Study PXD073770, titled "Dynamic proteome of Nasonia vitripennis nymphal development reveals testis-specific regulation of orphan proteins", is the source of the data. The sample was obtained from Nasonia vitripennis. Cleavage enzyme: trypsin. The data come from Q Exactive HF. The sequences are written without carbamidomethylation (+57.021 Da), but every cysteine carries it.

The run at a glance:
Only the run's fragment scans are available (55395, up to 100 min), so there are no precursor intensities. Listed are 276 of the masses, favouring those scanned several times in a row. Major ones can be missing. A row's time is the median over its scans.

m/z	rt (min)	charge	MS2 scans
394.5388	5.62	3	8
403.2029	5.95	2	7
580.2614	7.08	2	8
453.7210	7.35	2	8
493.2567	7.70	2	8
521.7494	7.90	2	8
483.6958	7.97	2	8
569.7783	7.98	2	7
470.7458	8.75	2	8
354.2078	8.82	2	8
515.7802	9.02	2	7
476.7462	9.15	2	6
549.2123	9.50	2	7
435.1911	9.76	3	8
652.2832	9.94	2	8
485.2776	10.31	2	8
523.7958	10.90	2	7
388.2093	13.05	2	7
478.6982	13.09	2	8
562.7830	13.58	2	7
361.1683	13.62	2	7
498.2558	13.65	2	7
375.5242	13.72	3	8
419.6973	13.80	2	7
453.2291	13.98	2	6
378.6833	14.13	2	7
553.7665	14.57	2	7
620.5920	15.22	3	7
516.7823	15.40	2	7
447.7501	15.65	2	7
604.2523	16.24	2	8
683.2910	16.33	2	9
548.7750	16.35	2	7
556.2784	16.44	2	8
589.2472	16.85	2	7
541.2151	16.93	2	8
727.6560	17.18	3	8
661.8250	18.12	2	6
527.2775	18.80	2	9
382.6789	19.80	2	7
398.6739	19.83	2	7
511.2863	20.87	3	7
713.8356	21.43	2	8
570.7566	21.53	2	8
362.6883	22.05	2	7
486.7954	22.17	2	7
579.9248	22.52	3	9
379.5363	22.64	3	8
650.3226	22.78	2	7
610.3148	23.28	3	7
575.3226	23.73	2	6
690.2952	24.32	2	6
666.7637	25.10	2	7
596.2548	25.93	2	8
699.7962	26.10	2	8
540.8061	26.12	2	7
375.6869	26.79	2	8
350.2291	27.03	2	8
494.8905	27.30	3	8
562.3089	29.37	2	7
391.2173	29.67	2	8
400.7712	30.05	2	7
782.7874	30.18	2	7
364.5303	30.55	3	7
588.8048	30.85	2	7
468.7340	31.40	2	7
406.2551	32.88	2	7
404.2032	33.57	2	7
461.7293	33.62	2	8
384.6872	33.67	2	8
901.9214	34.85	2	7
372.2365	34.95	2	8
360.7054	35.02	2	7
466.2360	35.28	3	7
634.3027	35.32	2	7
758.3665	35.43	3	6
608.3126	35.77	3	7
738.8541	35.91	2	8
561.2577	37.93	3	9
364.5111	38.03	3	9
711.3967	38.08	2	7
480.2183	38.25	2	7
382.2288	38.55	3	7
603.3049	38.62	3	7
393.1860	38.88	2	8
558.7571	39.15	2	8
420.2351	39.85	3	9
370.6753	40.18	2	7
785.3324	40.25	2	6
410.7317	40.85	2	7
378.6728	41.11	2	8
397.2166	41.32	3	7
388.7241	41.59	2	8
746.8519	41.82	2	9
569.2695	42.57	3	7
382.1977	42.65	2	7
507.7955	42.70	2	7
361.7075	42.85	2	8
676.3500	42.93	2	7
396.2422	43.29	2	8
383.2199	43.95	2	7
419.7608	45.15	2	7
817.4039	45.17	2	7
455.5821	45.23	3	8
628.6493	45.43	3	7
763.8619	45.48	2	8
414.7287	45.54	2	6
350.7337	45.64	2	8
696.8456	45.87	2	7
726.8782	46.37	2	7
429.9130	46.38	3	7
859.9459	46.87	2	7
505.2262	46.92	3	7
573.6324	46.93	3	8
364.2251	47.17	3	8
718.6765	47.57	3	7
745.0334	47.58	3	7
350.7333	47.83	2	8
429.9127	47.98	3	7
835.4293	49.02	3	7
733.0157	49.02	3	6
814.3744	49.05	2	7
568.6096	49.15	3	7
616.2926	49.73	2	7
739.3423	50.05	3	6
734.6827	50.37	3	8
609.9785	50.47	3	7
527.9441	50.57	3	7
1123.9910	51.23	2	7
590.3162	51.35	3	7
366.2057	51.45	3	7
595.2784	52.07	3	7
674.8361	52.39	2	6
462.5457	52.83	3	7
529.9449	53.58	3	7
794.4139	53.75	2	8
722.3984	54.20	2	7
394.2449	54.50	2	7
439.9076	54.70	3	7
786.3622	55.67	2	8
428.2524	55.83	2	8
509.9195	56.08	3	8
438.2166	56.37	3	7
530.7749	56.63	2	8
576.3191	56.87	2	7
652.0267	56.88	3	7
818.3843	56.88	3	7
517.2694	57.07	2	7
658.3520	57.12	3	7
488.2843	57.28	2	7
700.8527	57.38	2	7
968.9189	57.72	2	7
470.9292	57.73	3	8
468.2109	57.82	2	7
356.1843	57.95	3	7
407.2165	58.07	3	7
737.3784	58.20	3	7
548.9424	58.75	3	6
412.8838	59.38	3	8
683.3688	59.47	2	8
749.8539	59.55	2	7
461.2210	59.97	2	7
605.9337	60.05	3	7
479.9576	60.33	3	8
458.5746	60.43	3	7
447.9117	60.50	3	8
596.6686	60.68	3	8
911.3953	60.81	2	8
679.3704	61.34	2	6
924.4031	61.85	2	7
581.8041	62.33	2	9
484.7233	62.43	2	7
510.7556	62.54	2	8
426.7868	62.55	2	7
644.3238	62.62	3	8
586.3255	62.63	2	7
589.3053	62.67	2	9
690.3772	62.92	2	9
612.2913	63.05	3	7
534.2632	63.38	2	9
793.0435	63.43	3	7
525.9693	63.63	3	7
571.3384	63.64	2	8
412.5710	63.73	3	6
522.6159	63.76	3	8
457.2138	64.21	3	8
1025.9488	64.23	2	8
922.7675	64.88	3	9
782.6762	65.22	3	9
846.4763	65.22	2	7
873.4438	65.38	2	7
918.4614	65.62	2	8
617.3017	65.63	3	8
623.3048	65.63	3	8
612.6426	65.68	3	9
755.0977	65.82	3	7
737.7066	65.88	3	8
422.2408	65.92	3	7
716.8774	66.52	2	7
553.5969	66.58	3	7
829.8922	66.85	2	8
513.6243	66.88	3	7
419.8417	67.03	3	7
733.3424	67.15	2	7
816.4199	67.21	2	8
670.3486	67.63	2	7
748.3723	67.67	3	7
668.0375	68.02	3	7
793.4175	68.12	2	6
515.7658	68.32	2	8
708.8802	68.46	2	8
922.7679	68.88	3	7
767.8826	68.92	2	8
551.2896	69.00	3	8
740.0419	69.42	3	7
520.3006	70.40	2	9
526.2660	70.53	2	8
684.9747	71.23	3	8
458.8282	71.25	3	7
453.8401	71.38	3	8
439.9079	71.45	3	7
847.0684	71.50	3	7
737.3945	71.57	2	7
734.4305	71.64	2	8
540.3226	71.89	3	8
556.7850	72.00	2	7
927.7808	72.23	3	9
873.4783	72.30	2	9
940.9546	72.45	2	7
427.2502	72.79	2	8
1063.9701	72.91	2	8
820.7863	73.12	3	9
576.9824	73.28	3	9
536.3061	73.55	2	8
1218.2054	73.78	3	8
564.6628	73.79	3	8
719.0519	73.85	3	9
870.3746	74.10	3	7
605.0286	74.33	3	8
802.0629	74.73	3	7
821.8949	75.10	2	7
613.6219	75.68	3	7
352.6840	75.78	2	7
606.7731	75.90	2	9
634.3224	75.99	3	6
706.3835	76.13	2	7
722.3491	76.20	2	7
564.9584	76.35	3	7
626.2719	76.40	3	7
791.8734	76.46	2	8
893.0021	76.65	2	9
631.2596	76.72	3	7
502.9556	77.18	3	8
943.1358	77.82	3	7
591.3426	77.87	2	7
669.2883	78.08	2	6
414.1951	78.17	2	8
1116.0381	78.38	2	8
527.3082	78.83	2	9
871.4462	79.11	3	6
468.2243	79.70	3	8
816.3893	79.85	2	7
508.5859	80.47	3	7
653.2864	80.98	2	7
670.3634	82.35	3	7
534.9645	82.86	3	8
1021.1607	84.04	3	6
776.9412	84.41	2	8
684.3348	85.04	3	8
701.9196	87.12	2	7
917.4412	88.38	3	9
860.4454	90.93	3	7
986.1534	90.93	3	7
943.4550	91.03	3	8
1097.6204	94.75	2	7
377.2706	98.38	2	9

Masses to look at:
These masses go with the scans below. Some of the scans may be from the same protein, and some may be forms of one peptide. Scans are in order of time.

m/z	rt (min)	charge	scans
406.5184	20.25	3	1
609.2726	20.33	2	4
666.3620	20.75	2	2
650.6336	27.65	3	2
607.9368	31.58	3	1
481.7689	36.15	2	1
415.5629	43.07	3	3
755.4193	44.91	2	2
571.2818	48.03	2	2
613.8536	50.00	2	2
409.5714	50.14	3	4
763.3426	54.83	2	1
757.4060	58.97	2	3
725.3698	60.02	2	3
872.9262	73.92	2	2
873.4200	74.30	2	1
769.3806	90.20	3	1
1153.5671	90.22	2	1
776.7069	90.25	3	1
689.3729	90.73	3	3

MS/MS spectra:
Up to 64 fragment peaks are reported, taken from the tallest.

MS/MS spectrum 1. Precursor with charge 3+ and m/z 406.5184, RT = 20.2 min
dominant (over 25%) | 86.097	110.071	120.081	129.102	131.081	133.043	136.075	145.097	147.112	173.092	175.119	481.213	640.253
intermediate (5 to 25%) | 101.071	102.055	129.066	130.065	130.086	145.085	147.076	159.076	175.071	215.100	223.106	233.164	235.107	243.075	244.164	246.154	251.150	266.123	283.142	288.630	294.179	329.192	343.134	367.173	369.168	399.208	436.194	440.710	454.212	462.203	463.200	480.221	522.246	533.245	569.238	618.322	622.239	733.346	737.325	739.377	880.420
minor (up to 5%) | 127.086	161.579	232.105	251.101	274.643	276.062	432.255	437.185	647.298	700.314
Peak assignments:
147.112 → y1 +K
294.179 → y2 +F
454.212 → y3 +C
569.238 → y4 +D
737.325 → y6 +PA
369.168 → y6++
266.123 → b2 +HQ
367.173 → b3 +T
481.213 → b4 +N
129.102 → y1-H2O
130.086 → y1-NH3
437.185 → y3-NH3
463.200 → b4-H2O
232.105 → b4-H2O++
101.071 → immonium Q
110.071 → immonium H
120.081 → immonium F
133.043 → immonium C(cam)
Sequence: HQTNPADCFK (0.99)

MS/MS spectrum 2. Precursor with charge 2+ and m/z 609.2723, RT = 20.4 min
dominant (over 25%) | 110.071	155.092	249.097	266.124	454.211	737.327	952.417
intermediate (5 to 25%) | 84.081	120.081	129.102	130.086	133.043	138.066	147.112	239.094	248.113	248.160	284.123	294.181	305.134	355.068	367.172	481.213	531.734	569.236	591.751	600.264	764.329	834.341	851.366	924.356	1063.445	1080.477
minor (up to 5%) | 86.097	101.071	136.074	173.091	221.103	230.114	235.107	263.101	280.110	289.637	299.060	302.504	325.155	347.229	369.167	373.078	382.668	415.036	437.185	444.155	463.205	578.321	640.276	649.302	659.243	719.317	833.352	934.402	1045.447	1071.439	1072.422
Same neutral mass as scan 1, in a different charge state and at about the same time. The peaks in common include scan 1's b3, b4, y1, y2, y3, y4, y6 and y6++.
Peak assignments:
147.112 → y1 +K
294.181 → y2 +F
454.211 → y3 +C
569.236 → y4 +D
640.276 → y5 +A
737.327 → y6 +P
369.167 → y6++
851.366 → y7 +N
952.417 → y8 +T
1080.477 → y9 +Q
266.124 → b2 +HQ
367.172 → b3 +T
481.213 → b4 +N
289.637 → b5++ +P
649.302 → b6 +A
325.155 → b6++
764.329 → b7 +D
382.668 → b7++
924.356 → b8 +C
129.102 → y1-H2O
130.086 → y1-NH3
437.185 → y3-NH3
719.317 → y6-H2O
833.352 → y7-H2O
834.341 → y7-NH3
934.402 → y8-H2O
1063.445 → y9-NH3
531.734 → y9-H2O++
248.113 → b2-H2O
249.097 → b2-NH3
463.205 → b4-H2O
600.264 → parent-H2O++
230.114 → internal QT
284.123 → internal PAD
444.155 → internal PADC
84.081 → immonium K-NH3
101.071 → immonium Q
110.071 → immonium H
120.081 → immonium F
133.043 → immonium C(cam)
Sequence: HQTNPADCFK (0.99)

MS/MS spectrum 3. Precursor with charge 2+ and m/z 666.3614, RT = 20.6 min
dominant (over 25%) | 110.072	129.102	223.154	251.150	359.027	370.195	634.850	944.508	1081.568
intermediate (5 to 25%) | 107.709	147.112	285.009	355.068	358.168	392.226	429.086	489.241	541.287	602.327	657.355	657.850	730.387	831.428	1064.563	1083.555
Peak assignments:
147.112 → y1 +K
489.241 → y4 +NNN
602.327 → y5 +L
831.428 → y7 +TQ
944.508 → y8 +L
1081.568 → y9 +H
541.287 → y9++
251.150 → b2 +HL
730.387 → b6
129.102 → y1-H2O
358.168 → y3-NH3
1064.563 → y9-NH3
370.195 → b3-H2O
223.154 → a2
657.355 → parent-H2O++
657.850 → parent-NH3++
110.072 → immonium H
Sequence: HLHLTQLNNNK (0.99)

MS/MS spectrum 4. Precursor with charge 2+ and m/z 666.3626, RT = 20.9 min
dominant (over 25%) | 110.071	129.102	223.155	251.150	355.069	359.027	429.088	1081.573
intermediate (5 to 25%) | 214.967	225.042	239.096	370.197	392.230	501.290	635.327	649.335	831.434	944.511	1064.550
The same precursor as scan 3 and at about the same time. Recurring here: that scan's b2, y7, y8 and y9.
Peak assignments:
831.434 → y7
944.511 → y8 +L
1081.573 → y9 +H
251.150 → b2 +HL
501.290 → b4 +HL
129.102 → y1-H2O
1064.550 → y9-NH3
370.197 → b3-H2O
223.155 → a2
110.071 → immonium H
Sequence: HLHLTQLNNNK (0.90)

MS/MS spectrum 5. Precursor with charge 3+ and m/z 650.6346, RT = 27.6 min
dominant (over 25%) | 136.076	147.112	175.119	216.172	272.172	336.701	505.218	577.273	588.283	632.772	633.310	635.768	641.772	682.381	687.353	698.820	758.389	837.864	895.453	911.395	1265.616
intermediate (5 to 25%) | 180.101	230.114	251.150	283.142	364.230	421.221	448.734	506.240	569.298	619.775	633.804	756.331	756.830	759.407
Peak assignments:
175.119 → y1 +R
588.283 → y4 +EHF
687.353 → y5 +V
758.389 → y6 +A
895.453 → y7 +H
619.775 → y11++
698.820 → y13++ +GT
756.331 → y14++ +D
837.864 → y15++ +Y
911.395 → y16++ +F
421.221 → b3-H2O
136.076 → immonium Y
756.830 → y14++ M+1
Sequence: KFYDGTGGNDHAVEHFR (0.99)

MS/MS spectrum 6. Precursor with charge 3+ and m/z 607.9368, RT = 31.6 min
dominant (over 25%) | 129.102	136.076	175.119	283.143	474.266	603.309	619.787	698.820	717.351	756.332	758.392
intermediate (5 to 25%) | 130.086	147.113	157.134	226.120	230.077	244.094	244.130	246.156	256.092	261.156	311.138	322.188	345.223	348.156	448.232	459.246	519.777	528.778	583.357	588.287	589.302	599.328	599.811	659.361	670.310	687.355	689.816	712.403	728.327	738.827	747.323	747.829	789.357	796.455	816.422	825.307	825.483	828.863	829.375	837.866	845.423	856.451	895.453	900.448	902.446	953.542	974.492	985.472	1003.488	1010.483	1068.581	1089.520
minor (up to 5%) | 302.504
Relative to scan 5, the neutral mass is about 128.09 Da lighter. Shared peaks include scan 5's y4, y5, y6, y7, y11++, y13++, y14++ and y15++.
Peak assignments:
175.119 → y1 +R
322.188 → y2 +F
459.246 → y3 +H
588.287 → y4 +E
687.355 → y5 +V
758.392 → y6 +A
895.453 → y7 +H
448.232 → y7++
1010.483 → y8 +D
619.787 → y11++ +GGN
670.310 → y12++ +T
698.820 → y13++ +G
756.332 → y14++ +D
837.866 → y15++ +Y
311.138 → b2 +FY
689.816 → y13-H2O++
747.323 → y14-H2O++
747.829 → y14-NH3++
828.863 → y15-H2O++
283.143 → a2
230.077 → internal ND
136.076 → immonium Y
Sequence: FYDGTGGNDHAVEHFR (0.99)
Likely also present: KVGIM[+15.9949]NADGTVNEEVAR/3 at m/z 606.97, with y2 246.156, y3 345.223, y4 474.266, y5 603.309, y6 717.351, y7 816.422, b8 845.423, y9 974.492, b10 1003.488, y10 1089.520

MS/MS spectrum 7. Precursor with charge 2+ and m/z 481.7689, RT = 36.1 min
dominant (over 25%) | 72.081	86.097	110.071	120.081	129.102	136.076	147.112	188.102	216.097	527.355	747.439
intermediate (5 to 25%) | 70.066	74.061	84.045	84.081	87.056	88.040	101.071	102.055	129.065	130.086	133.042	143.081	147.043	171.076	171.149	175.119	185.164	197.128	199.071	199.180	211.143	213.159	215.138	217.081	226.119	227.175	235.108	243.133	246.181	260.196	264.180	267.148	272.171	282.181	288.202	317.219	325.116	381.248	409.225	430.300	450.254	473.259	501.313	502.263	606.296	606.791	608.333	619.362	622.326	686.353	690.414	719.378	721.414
Peak assignments:
147.112 → y1 +K
246.181 → y2 +V
317.219 → y3 +A
430.300 → y4 +L
527.355 → y5 +P
264.180 → y5++
690.414 → y6 +Y
747.439 → y7 +G
216.097 → b2 +NT
129.102 → y1-H2O
130.086 → y1-NH3
199.071 → b2-NH3
87.056 → a1
188.102 → a2
473.259 → parent-NH3++
211.143 → internal PL
282.181 → internal PLA
381.248 → internal PLAV
70.066 → immonium P
72.081 → immonium V
74.061 → immonium T
84.081 → immonium K-NH3
86.097 → immonium L/I
136.076 → immonium Y
Sequence: NTGYPLAVK (0.99)

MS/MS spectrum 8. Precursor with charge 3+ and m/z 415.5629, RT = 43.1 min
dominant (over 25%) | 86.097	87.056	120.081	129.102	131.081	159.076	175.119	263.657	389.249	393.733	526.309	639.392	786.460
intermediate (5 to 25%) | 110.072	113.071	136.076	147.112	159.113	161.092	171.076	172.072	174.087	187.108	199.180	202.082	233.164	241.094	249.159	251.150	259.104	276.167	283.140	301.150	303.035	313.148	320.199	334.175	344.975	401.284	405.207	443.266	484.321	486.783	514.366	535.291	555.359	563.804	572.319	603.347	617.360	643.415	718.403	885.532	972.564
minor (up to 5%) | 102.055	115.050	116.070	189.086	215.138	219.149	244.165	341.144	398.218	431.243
Peak assignments:
175.119 → y1 +R
276.167 → y2 +T
389.249 → y3 +I
526.309 → y4 +H
263.657 → y4++
639.392 → y5 +L
320.199 → y5++
786.460 → y6 +F
393.733 → y6++
885.532 → y7 +V
443.266 → y7++
972.564 → y8 +S
486.783 → y8++
572.319 → y10++ +GN
159.076 → b2 +TG
535.291 → y9-NH3++
563.804 → y10-NH3++
131.081 → a2
159.113 → internal SV-CO
172.072 → internal GN
174.087 → internal NS-CO
187.108 → internal SV
202.082 → internal NS
215.138 → internal IT
241.094 → internal GNS-H2O
251.150 → internal LH
259.104 → internal GNS
283.140 → internal NSV-H2O
301.150 → internal NSV
334.175 → internal SVF
398.218 → internal FLH
86.097 → immonium L/I
87.056 → immonium N
110.072 → immonium H
120.081 → immonium F
Sequence: TGNSVFLHITR (0.99)

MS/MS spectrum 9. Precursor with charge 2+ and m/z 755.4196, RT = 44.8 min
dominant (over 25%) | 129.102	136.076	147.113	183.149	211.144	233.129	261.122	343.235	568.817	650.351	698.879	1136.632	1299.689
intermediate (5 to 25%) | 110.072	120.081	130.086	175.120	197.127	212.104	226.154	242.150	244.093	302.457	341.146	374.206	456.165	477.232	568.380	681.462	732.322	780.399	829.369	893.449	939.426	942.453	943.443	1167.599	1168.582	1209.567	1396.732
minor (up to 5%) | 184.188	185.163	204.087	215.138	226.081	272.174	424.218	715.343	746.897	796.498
Peak assignments:
147.113 → y1 +K
343.235 → y3 +PV
568.380 → y5 +PK
681.462 → y6 +L
796.498 → y7 +D
1136.632 → y10 +PNE
568.817 → y10++
1299.689 → y11 +Y
650.351 → y11++
1396.732 → y12 +P
698.879 → y12++
211.144 → b2 +IP
374.206 → b3 +Y
829.369 → b7
942.453 → b8 +L
1167.599 → b10 +PK
129.102 → y1-H2O
130.086 → y1-NH3
183.149 → a2
746.897 → parent-NH3++
197.127 → internal PV
212.104 → internal PN
226.081 → internal NE-H2O
226.154 → internal PK
233.129 → internal PY-CO
244.093 → internal NE
261.122 → internal PY
341.146 → internal PNE
136.076 → immonium Y
Sequence: IPYPNEDLPKPVK (0.99)

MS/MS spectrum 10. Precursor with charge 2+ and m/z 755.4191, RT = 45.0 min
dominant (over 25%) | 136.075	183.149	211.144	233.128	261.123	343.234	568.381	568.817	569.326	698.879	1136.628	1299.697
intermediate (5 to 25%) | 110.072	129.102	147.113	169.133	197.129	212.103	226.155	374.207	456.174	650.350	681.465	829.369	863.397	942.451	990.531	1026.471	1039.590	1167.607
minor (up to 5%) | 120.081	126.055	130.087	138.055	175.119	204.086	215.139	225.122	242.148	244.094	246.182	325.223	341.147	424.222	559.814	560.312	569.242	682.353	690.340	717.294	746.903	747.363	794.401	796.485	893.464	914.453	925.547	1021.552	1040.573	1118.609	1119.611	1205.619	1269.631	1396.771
Same precursor as scan 9 and at about the same time. Recurring here: that scan's y5, y6, y7, y10, y10++, y11, y11++ and y12++.
Peak assignments:
147.113 → y1 +K
246.182 → y2 +V
343.234 → y3 +P
568.381 → y5 +PK
681.465 → y6 +L
796.485 → y7 +D
925.547 → y8 +E
1039.590 → y9 +N
1136.628 → y10 +P
568.817 → y10++
1299.697 → y11 +Y
650.350 → y11++
1396.771 → y12 +P
698.879 → y12++
211.144 → b2 +IP
374.207 → b3 +Y
829.369 → b7
942.451 → b8 +L
1167.607 → b10 +PK
682.353 → b12++ +PV
129.102 → y1-H2O
130.087 → y1-NH3
325.223 → y3-H2O
1021.552 → y9-H2O
1118.609 → y10-H2O
1119.611 → y10-NH3
559.814 → y10-H2O++
560.312 → y10-NH3++
183.149 → a2
746.903 → parent-NH3++
169.133 → internal PV-CO
197.129 → internal PV
212.103 → internal PN
226.155 → internal PK
233.128 → internal PY-CO
244.094 → internal NE
261.123 → internal PY
341.147 → internal PNE
456.174 → internal PNED
136.075 → immonium Y
Sequence: IPYPNEDLPKPVK (0.99)

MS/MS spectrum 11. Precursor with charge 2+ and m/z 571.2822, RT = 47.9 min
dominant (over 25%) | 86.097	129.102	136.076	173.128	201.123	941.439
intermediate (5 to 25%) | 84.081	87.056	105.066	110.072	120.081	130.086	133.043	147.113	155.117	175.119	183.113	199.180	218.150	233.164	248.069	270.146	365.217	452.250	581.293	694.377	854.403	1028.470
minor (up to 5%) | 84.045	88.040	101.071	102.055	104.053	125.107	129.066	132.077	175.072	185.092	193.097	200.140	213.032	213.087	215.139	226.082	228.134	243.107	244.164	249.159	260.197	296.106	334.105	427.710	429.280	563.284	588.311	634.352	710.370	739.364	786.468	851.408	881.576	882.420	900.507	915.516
Peak assignments:
147.113 → y1 +K
218.150 → y2 +A
365.217 → y3 +F
452.250 → y4 +S
581.293 → y5 +E
694.377 → y6 +L
854.403 → y7 +C
427.710 → y7++
941.439 → y8 +S
1028.470 → y9 +S
201.123 → b2 +LS
129.102 → y1-H2O
130.086 → y1-NH3
200.140 → y2-H2O
563.284 → y5-H2O
183.113 → b2-H2O
270.146 → b3-H2O
173.128 → a2
175.072 → internal SS
248.069 → internal SC
84.045 → immonium E-H2O
84.081 → immonium K-NH3
86.097 → immonium L/I
102.055 → immonium E
120.081 → immonium F
133.043 → immonium C(cam)
Sequence: LSSCLESFAK (0.99)

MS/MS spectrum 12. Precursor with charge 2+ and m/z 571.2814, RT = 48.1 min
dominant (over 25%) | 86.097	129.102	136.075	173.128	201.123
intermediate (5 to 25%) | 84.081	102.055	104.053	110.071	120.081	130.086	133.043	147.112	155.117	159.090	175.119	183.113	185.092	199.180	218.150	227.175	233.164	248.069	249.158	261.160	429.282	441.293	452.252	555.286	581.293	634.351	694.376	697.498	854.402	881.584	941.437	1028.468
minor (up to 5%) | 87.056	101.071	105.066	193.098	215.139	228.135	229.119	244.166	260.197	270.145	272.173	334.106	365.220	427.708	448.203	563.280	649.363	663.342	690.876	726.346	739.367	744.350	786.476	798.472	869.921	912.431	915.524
The same precursor as scan 11 and at about the same time. Recurring here: scan 11's y3, y4, y5, y6, y7, y7++, y8 and y9.
Peak assignments:
147.112 → y1 +K
218.150 → y2 +A
365.220 → y3 +F
452.252 → y4 +S
581.293 → y5 +E
694.376 → y6 +L
854.402 → y7 +C
427.708 → y7++
941.437 → y8 +S
1028.468 → y9 +S
201.123 → b2 +LS
129.102 → y1-H2O
130.086 → y1-NH3
563.280 → y5-H2O
183.113 → b2-H2O
270.145 → b3-H2O
173.128 → a2
248.069 → internal SC
84.081 → immonium K-NH3
86.097 → immonium L/I
102.055 → immonium E
120.081 → immonium F
133.043 → immonium C(cam)
Sequence: LSSCLESFAK (0.99)

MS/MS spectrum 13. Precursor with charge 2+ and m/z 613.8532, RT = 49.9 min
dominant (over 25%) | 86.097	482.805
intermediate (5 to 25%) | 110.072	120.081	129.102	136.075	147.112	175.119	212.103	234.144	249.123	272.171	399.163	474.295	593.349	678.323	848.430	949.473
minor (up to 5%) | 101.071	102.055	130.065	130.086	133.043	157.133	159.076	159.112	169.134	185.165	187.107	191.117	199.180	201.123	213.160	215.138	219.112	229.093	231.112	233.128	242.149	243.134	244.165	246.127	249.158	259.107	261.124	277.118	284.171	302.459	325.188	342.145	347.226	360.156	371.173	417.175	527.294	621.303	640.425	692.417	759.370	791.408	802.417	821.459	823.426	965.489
Peak assignments:
175.119 → y1 +R
272.171 → y2 +P
640.425 → y5 +IVR
482.805 → y8++ +PNL
360.156 → b3 +FDP
474.295 → y8-NH3++
342.145 → b3-H2O
185.165 → internal IV-CO
212.103 → internal PN
213.160 → internal IV
325.188 → internal PNL
86.097 → immonium L/I
120.081 → immonium F
Sequence: FDPNLIVRPR (0.98)
Likely also present: EFTGLGNCLSK/2 at m/z 613.30, with y1 147.112, y2 234.144, b2 277.118, y3 347.226, y5 621.303, y6 678.323, y7 791.408, y8 848.430, y9 949.473

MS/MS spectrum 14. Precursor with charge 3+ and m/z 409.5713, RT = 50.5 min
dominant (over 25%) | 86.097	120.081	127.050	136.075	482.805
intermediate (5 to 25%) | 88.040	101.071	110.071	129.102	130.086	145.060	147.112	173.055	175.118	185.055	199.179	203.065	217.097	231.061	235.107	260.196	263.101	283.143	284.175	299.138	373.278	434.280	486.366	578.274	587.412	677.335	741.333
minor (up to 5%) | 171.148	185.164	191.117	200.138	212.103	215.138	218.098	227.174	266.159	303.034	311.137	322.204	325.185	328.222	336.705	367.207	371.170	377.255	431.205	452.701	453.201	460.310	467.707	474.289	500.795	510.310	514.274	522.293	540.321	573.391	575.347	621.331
Peak assignments:
175.118 → y1 +R
377.255 → y6++
434.280 → y7++ +N
482.805 → y8++ +P
322.204 → y8+++
540.321 → y9++ +D
263.101 → b2 +FD
510.310 → y4-NH3
474.289 → y8-NH3++
235.107 → a2
325.185 → internal PNL
86.097 → immonium L/I
88.040 → immonium D
120.081 → immonium F
Sequence: FDPNLIVRPR (0.99)

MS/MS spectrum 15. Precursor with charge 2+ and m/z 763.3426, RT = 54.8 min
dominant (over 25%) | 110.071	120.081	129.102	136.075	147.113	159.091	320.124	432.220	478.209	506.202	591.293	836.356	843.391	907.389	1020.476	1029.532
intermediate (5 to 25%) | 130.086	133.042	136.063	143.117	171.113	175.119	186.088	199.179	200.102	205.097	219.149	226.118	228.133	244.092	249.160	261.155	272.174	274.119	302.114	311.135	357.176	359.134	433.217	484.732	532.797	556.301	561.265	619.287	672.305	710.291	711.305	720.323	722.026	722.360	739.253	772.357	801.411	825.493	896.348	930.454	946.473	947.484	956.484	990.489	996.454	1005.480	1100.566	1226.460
Peak assignments:
147.113 → y1 +K
261.155 → y2 +N
432.220 → y4 +GN
561.265 → y5 +E
836.356 → y7 +M[+15.9949]Q
907.389 → y8 +A
1020.476 → y9 +I
205.097 → b2 +FG
320.124 → b3 +D
506.202 → b4 +W
619.287 → b5 +I
129.102 → y1-H2O
130.086 → y1-NH3
772.357 → y7-CH4SO
843.391 → y8-CH4SO
956.484 → y9-CH4SO
302.114 → b3-H2O
478.209 → a4
591.293 → a5
359.134 → internal GDW
120.081 → immonium F
159.091 → immonium W
Sequence: FGDWIAM[+15.9949]QEGNNK (0.99)

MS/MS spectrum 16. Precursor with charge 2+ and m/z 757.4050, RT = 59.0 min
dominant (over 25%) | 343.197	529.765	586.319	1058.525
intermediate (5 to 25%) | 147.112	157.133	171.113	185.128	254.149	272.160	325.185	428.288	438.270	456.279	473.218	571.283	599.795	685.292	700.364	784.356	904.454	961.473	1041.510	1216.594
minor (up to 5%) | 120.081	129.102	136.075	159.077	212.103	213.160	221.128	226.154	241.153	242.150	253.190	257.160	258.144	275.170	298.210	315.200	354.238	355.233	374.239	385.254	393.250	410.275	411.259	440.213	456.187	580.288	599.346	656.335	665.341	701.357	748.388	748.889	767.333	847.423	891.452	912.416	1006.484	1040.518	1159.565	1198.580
Peak assignments:
147.112 → y1 +K
275.170 → y2 +Q
374.239 → y3 +V
586.319 → y5 +PD
700.364 → y6 +N
847.423 → y7 +F
904.454 → y8 +G
961.473 → y9 +G
1058.525 → y10 +P
529.765 → y10++
1159.565 → y11 +T
580.288 → y11++
1216.594 → y12 +G
665.341 → y13++ +I
185.128 → b2 +LA
298.210 → b3 +I
355.233 → b4 +G
456.279 → b5 +T
129.102 → y1-H2O
257.160 → y2-H2O
258.144 → y2-NH3
1040.518 → y10-H2O
1041.510 → y10-NH3
571.283 → y11-H2O++
1198.580 → y12-H2O
599.795 → y12-H2O++
656.335 → y13-H2O++
438.270 → b5-H2O
157.133 → a2
428.288 → a5
748.388 → parent-H2O++
748.889 → parent-NH3++
159.077 → internal GT
171.113 → internal IG
212.103 → internal NP
242.150 → internal AIG
254.149 → internal IGT-H2O
272.160 → internal IGT
343.197 → internal AIGT
440.213 → internal PDVQ
120.081 → immonium F
Sequence: LAIGTPGGFNPDVQK (0.99)
Likely also present: TFNM[+15.9949]DEYVDLPR/2 at m/z 758.34, with y3 385.254, y5 599.346, y7 891.452, y8 1006.484

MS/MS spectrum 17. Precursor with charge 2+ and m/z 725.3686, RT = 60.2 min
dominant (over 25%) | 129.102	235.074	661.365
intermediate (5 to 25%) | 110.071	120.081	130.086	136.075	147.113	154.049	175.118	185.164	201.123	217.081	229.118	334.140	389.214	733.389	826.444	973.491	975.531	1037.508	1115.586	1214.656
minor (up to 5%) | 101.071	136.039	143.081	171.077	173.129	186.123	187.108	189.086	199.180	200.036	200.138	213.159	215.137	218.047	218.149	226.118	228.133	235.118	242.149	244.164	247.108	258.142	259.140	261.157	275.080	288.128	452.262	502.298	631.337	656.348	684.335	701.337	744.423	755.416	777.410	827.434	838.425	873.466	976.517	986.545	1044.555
Peak assignments:
147.113 → y1 +K
389.214 → y3 +NQ
502.298 → y4 +L
631.337 → y5 +E
744.423 → y6 +L
873.466 → y7 +E
986.545 → y8 +L
1115.586 → y9 +E
1214.656 → y10 +V
235.074 → b2 +SM[+15.9949]
334.140 → b3 +V
129.102 → y1-H2O
130.086 → y1-NH3
258.142 → y2-NH3
171.077 → b2-CH4SO
101.071 → immonium Q
Sequence: SM[+15.9949]VELELELNQK via the M+1 peak (0.99)

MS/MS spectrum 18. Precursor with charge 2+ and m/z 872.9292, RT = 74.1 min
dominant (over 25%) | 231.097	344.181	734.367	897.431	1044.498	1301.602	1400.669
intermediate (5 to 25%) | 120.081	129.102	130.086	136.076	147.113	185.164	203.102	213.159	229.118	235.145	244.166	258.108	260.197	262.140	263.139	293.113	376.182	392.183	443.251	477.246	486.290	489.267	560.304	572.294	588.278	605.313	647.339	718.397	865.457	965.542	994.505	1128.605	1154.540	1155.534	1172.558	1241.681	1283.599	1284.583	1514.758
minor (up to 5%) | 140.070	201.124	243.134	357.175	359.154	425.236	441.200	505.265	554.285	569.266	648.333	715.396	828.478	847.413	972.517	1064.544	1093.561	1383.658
Peak assignments:
147.113 → y1 +K
262.140 → y2 +D
376.182 → y3 +N
489.267 → y4 +L
560.304 → y5 +A
647.339 → y6 +S
734.367 → y7 +S
897.431 → y8 +Y
1044.498 → y9 +F
1172.558 → y10 +Q
1301.602 → y11 +E
1400.669 → y12 +V
231.097 → b2 +TE
344.181 → b3 +I
443.251 → b4 +V
572.294 → b5 +E
847.413 → b7 +QF
129.102 → y1-H2O
130.086 → y1-NH3
359.154 → y3-NH3
1154.540 → y10-H2O
1155.534 → y10-NH3
1283.599 → y11-H2O
1284.583 → y11-NH3
425.236 → b4-H2O
554.285 → b5-H2O
203.102 → a2
185.164 → internal IV-CO
201.124 → internal VE-CO
213.159 → internal IV
229.118 → internal VE
243.134 → internal EI
258.108 → internal EQ
357.175 → internal VEQ
120.081 → immonium F
136.076 → immonium Y
Sequence: TEIVEQFYSSALNDK via the M+1 peak (0.99)

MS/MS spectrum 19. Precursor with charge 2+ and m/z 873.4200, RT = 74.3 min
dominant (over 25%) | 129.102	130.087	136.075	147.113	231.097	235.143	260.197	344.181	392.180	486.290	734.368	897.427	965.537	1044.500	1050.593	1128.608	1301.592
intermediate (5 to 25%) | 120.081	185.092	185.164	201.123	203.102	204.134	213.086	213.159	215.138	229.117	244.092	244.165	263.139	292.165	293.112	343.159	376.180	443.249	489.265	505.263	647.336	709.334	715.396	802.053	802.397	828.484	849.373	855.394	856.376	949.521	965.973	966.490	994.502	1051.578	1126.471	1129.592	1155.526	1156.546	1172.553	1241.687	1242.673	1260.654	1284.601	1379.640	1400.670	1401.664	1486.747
Peak assignments:
147.113 → y1 +K
376.180 → y3 +ND
489.265 → y4 +L
647.336 → y6 +SA
734.368 → y7 +S
897.427 → y8 +Y
1044.500 → y9 +F
1172.553 → y10 +Q
1301.592 → y11 +E
1400.670 → y12 +V
231.097 → b2 +TE
344.181 → b3 +I
443.249 → b4 +V
129.102 → y1-H2O
130.087 → y1-NH3
1155.526 → y10-NH3
213.086 → b2-H2O
203.102 → a2
185.164 → internal IV-CO
201.123 → internal VE-CO
213.159 → internal IV
229.117 → internal VE
343.159 → internal LND
120.081 → immonium F
136.075 → immonium Y
1401.664 → y12 M+1
Sequence: TEIVEQFYSSALNDK via the M+2 peak (0.90)

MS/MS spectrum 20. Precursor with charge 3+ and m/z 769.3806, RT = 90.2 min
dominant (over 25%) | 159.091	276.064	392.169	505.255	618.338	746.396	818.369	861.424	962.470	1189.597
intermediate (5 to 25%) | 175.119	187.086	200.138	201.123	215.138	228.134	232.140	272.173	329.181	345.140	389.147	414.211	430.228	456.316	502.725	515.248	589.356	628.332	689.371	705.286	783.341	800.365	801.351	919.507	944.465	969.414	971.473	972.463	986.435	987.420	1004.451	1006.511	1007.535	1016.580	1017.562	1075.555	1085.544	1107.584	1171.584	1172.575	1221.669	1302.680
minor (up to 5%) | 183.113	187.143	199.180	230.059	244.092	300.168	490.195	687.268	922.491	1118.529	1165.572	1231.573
Peak assignments:
175.119 → y1 +R
232.140 → y2 +G
392.169 → y3 +C
505.255 → y4 +L
618.338 → y5 +I
689.371 → y6 +A
746.396 → y7 +G
861.424 → y8 +D
962.470 → y9 +T
1075.555 → y10 +L
1189.597 → y11 +N
1302.680 → y12 +L
276.064 → b2 +CD
389.147 → b3 +L
490.195 → b4 +T
705.286 → b6 +TN
818.369 → b7 +L
1004.451 → b8 +W
1231.573 → b10 +LN
944.465 → y9-H2O
1171.584 → y11-H2O
1172.575 → y11-NH3
687.268 → b6-H2O
800.365 → b7-H2O
986.435 → b8-H2O
987.420 → b8-NH3
187.143 → internal LT-CO
200.138 → internal NL-CO
215.138 → internal LT
228.134 → internal NL
244.092 → internal DGA
272.173 → internal LW-CO
300.168 → internal LW
329.181 → internal TNL
345.140 → internal TDGA
414.211 → internal NLW
430.228 → internal LTTN
159.091 → immonium W
Sequence: CDLTTNLWLNLTDGAILCGR (0.99)

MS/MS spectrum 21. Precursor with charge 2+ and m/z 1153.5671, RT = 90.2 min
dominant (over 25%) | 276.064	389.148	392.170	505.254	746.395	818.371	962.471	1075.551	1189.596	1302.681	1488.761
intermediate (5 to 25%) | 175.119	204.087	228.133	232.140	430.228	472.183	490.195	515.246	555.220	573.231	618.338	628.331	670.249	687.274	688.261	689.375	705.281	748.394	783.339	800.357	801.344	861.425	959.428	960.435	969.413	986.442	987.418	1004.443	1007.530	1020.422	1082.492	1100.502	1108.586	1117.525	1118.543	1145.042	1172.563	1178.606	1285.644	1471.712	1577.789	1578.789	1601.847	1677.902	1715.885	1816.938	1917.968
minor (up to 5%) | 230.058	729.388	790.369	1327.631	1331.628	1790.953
The same neutral mass as scan 20, in a different charge state and at about the same time. Recurring here: that scan's y5, y6, y7, y8, y9, y10, y11 and y12.
Peak assignments:
175.119 → y1 +R
232.140 → y2 +G
392.170 → y3 +C
505.254 → y4 +L
618.338 → y5 +I
689.375 → y6 +A
746.395 → y7 +G
861.425 → y8 +D
962.471 → y9 +T
1075.551 → y10 +L
1189.596 → y11 +N
1302.681 → y12 +L
1488.761 → y13 +W
1601.847 → y14 +L
1715.885 → y15 +N
1816.938 → y16 +T
1917.968 → y17 +T
276.064 → b2 +CD
389.148 → b3 +L
490.195 → b4 +T
705.281 → b6 +TN
818.371 → b7 +L
1004.443 → b8 +W
1117.525 → b9 +L
1172.563 → y11-NH3
1285.644 → y12-NH3
1007.530 → y18-NH3++
472.183 → b4-H2O
573.231 → b5-H2O
687.274 → b6-H2O
688.261 → b6-NH3
800.357 → b7-H2O
801.344 → b7-NH3
986.442 → b8-H2O
987.418 → b8-NH3
1100.502 → b9-NH3
1327.631 → b11-NH3
790.369 → a7
1145.042 → parent-NH3++
228.133 → internal NL
430.228 → internal LTTN
Sequence: CDLTTNLWLNLTDGAILCGR (0.99)

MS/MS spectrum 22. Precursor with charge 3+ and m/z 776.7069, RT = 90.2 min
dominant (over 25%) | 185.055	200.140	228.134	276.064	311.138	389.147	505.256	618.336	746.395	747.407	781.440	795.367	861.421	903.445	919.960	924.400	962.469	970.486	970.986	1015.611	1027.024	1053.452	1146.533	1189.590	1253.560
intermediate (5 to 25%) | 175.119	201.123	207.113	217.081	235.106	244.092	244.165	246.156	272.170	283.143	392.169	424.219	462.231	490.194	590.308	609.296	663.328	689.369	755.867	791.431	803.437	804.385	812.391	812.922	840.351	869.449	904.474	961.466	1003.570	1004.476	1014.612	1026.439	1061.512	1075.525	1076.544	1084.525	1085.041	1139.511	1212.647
Peak assignments: none
Sequence: no confident match

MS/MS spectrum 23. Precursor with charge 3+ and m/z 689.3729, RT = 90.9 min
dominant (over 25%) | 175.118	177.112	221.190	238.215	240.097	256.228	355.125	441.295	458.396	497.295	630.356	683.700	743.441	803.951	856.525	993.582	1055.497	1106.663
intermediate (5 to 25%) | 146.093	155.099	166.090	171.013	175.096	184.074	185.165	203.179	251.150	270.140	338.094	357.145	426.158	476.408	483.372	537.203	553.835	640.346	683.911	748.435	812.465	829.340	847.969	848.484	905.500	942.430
Peak assignments:
175.118 → y1 +R
630.356 → y5
743.441 → y6 +I
856.525 → y7 +L
993.582 → y8 +H
497.295 → y8++
1106.663 → y9 +L
553.835 → y9++
683.911 → y11++ +FI
748.435 → y12++ +E
812.465 → y13++ +Q
847.969 → y14++ +A
905.500 → y15++ +D
803.951 → y13-NH3++
240.097 → b2-NH3
355.125 → b3-NH3
426.158 → b4-NH3
829.340 → b7-H2O
942.430 → b8-H2O
683.700 → parent-NH3+++
251.150 → internal LH
Sequence: QQDAQEFILHLINILDR (0.99)

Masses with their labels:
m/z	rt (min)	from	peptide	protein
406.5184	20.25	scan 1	HQTNPADCFK	Ubiquitin carboxyl-terminal hydrolase (A0A7M7QS81)
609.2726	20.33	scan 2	HQTNPADCFK	Ubiquitin carboxyl-terminal hydrolase (A0A7M7QS81)
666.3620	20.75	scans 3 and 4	HLHLTQLNNNK	Ubiquitin carboxyl-terminal hydrolase (A0A7M7QS81)
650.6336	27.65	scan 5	KFYDGTGGNDHAVEHFR	Ubiquitin carboxyl-terminal hydrolase (A0A7M7QS81)
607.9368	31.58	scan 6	FYDGTGGNDHAVEHFR	Ubiquitin carboxyl-terminal hydrolase (A0A7M7QS81)
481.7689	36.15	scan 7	NTGYPLAVK	Ubiquitin carboxyl-terminal hydrolase (A0A7M7QS81)
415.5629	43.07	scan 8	TGNSVFLHITR	Ubiquitin carboxyl-terminal hydrolase (A0A7M7QS81)
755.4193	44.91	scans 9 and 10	IPYPNEDLPKPVK	Ubiquitin carboxyl-terminal hydrolase (A0A7M7QS81)
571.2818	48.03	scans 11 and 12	LSSCLESFAK	Ubiquitin carboxyl-terminal hydrolase (A0A7M7QS81)
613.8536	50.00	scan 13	FDPNLIVRPR	Ubiquitin carboxyl-terminal hydrolase (A0A7M7QS81)
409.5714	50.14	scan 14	FDPNLIVRPR	Ubiquitin carboxyl-terminal hydrolase (A0A7M7QS81)
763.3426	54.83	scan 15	FGDWIAM[+15.9949]QEGNNK	Ubiquitin carboxyl-terminal hydrolase (A0A7M7QS81)
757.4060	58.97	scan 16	LAIGTPGGFNPDVQK	Ubiquitin carboxyl-terminal hydrolase (A0A7M7QS81)
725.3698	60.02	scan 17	SM[+15.9949]VELELELNQK via the M+1 peak	Ubiquitin carboxyl-terminal hydrolase (A0A7M7QS81)
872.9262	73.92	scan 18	TEIVEQFYSSALNDK via the M+1 peak	Ubiquitin carboxyl-terminal hydrolase (A0A7M7QS81)
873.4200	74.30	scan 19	TEIVEQFYSSALNDK via the M+2 peak	Ubiquitin carboxyl-terminal hydrolase (A0A7M7QS81)
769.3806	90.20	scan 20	CDLTTNLWLNLTDGAILCGR	Ubiquitin carboxyl-terminal hydrolase (A0A7M7QS81)
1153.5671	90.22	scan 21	CDLTTNLWLNLTDGAILCGR	Ubiquitin carboxyl-terminal hydrolase (A0A7M7QS81)
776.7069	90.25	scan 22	unknown	-
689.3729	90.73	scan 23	QQDAQEFILHLINILDR	Ubiquitin carboxyl-terminal hydrolase (A0A7M7QS81)

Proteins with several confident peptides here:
- Scans 1, 2, 3, 4, 5, 6, 7, 8, 9, 10, 11, 12, 13, 14, 15, 16, 17, 18, 19, 20, 21 and 23: 15 peptides of Ubiquitin carboxyl-terminal hydrolase (100122689, A0A7M7QS81). These scans cover residues 60-70, 91-105, 123-135, 170-180, 192-237, 283-307, 417-433, 437-446, 502-511 and 514-538 of its 799 residues.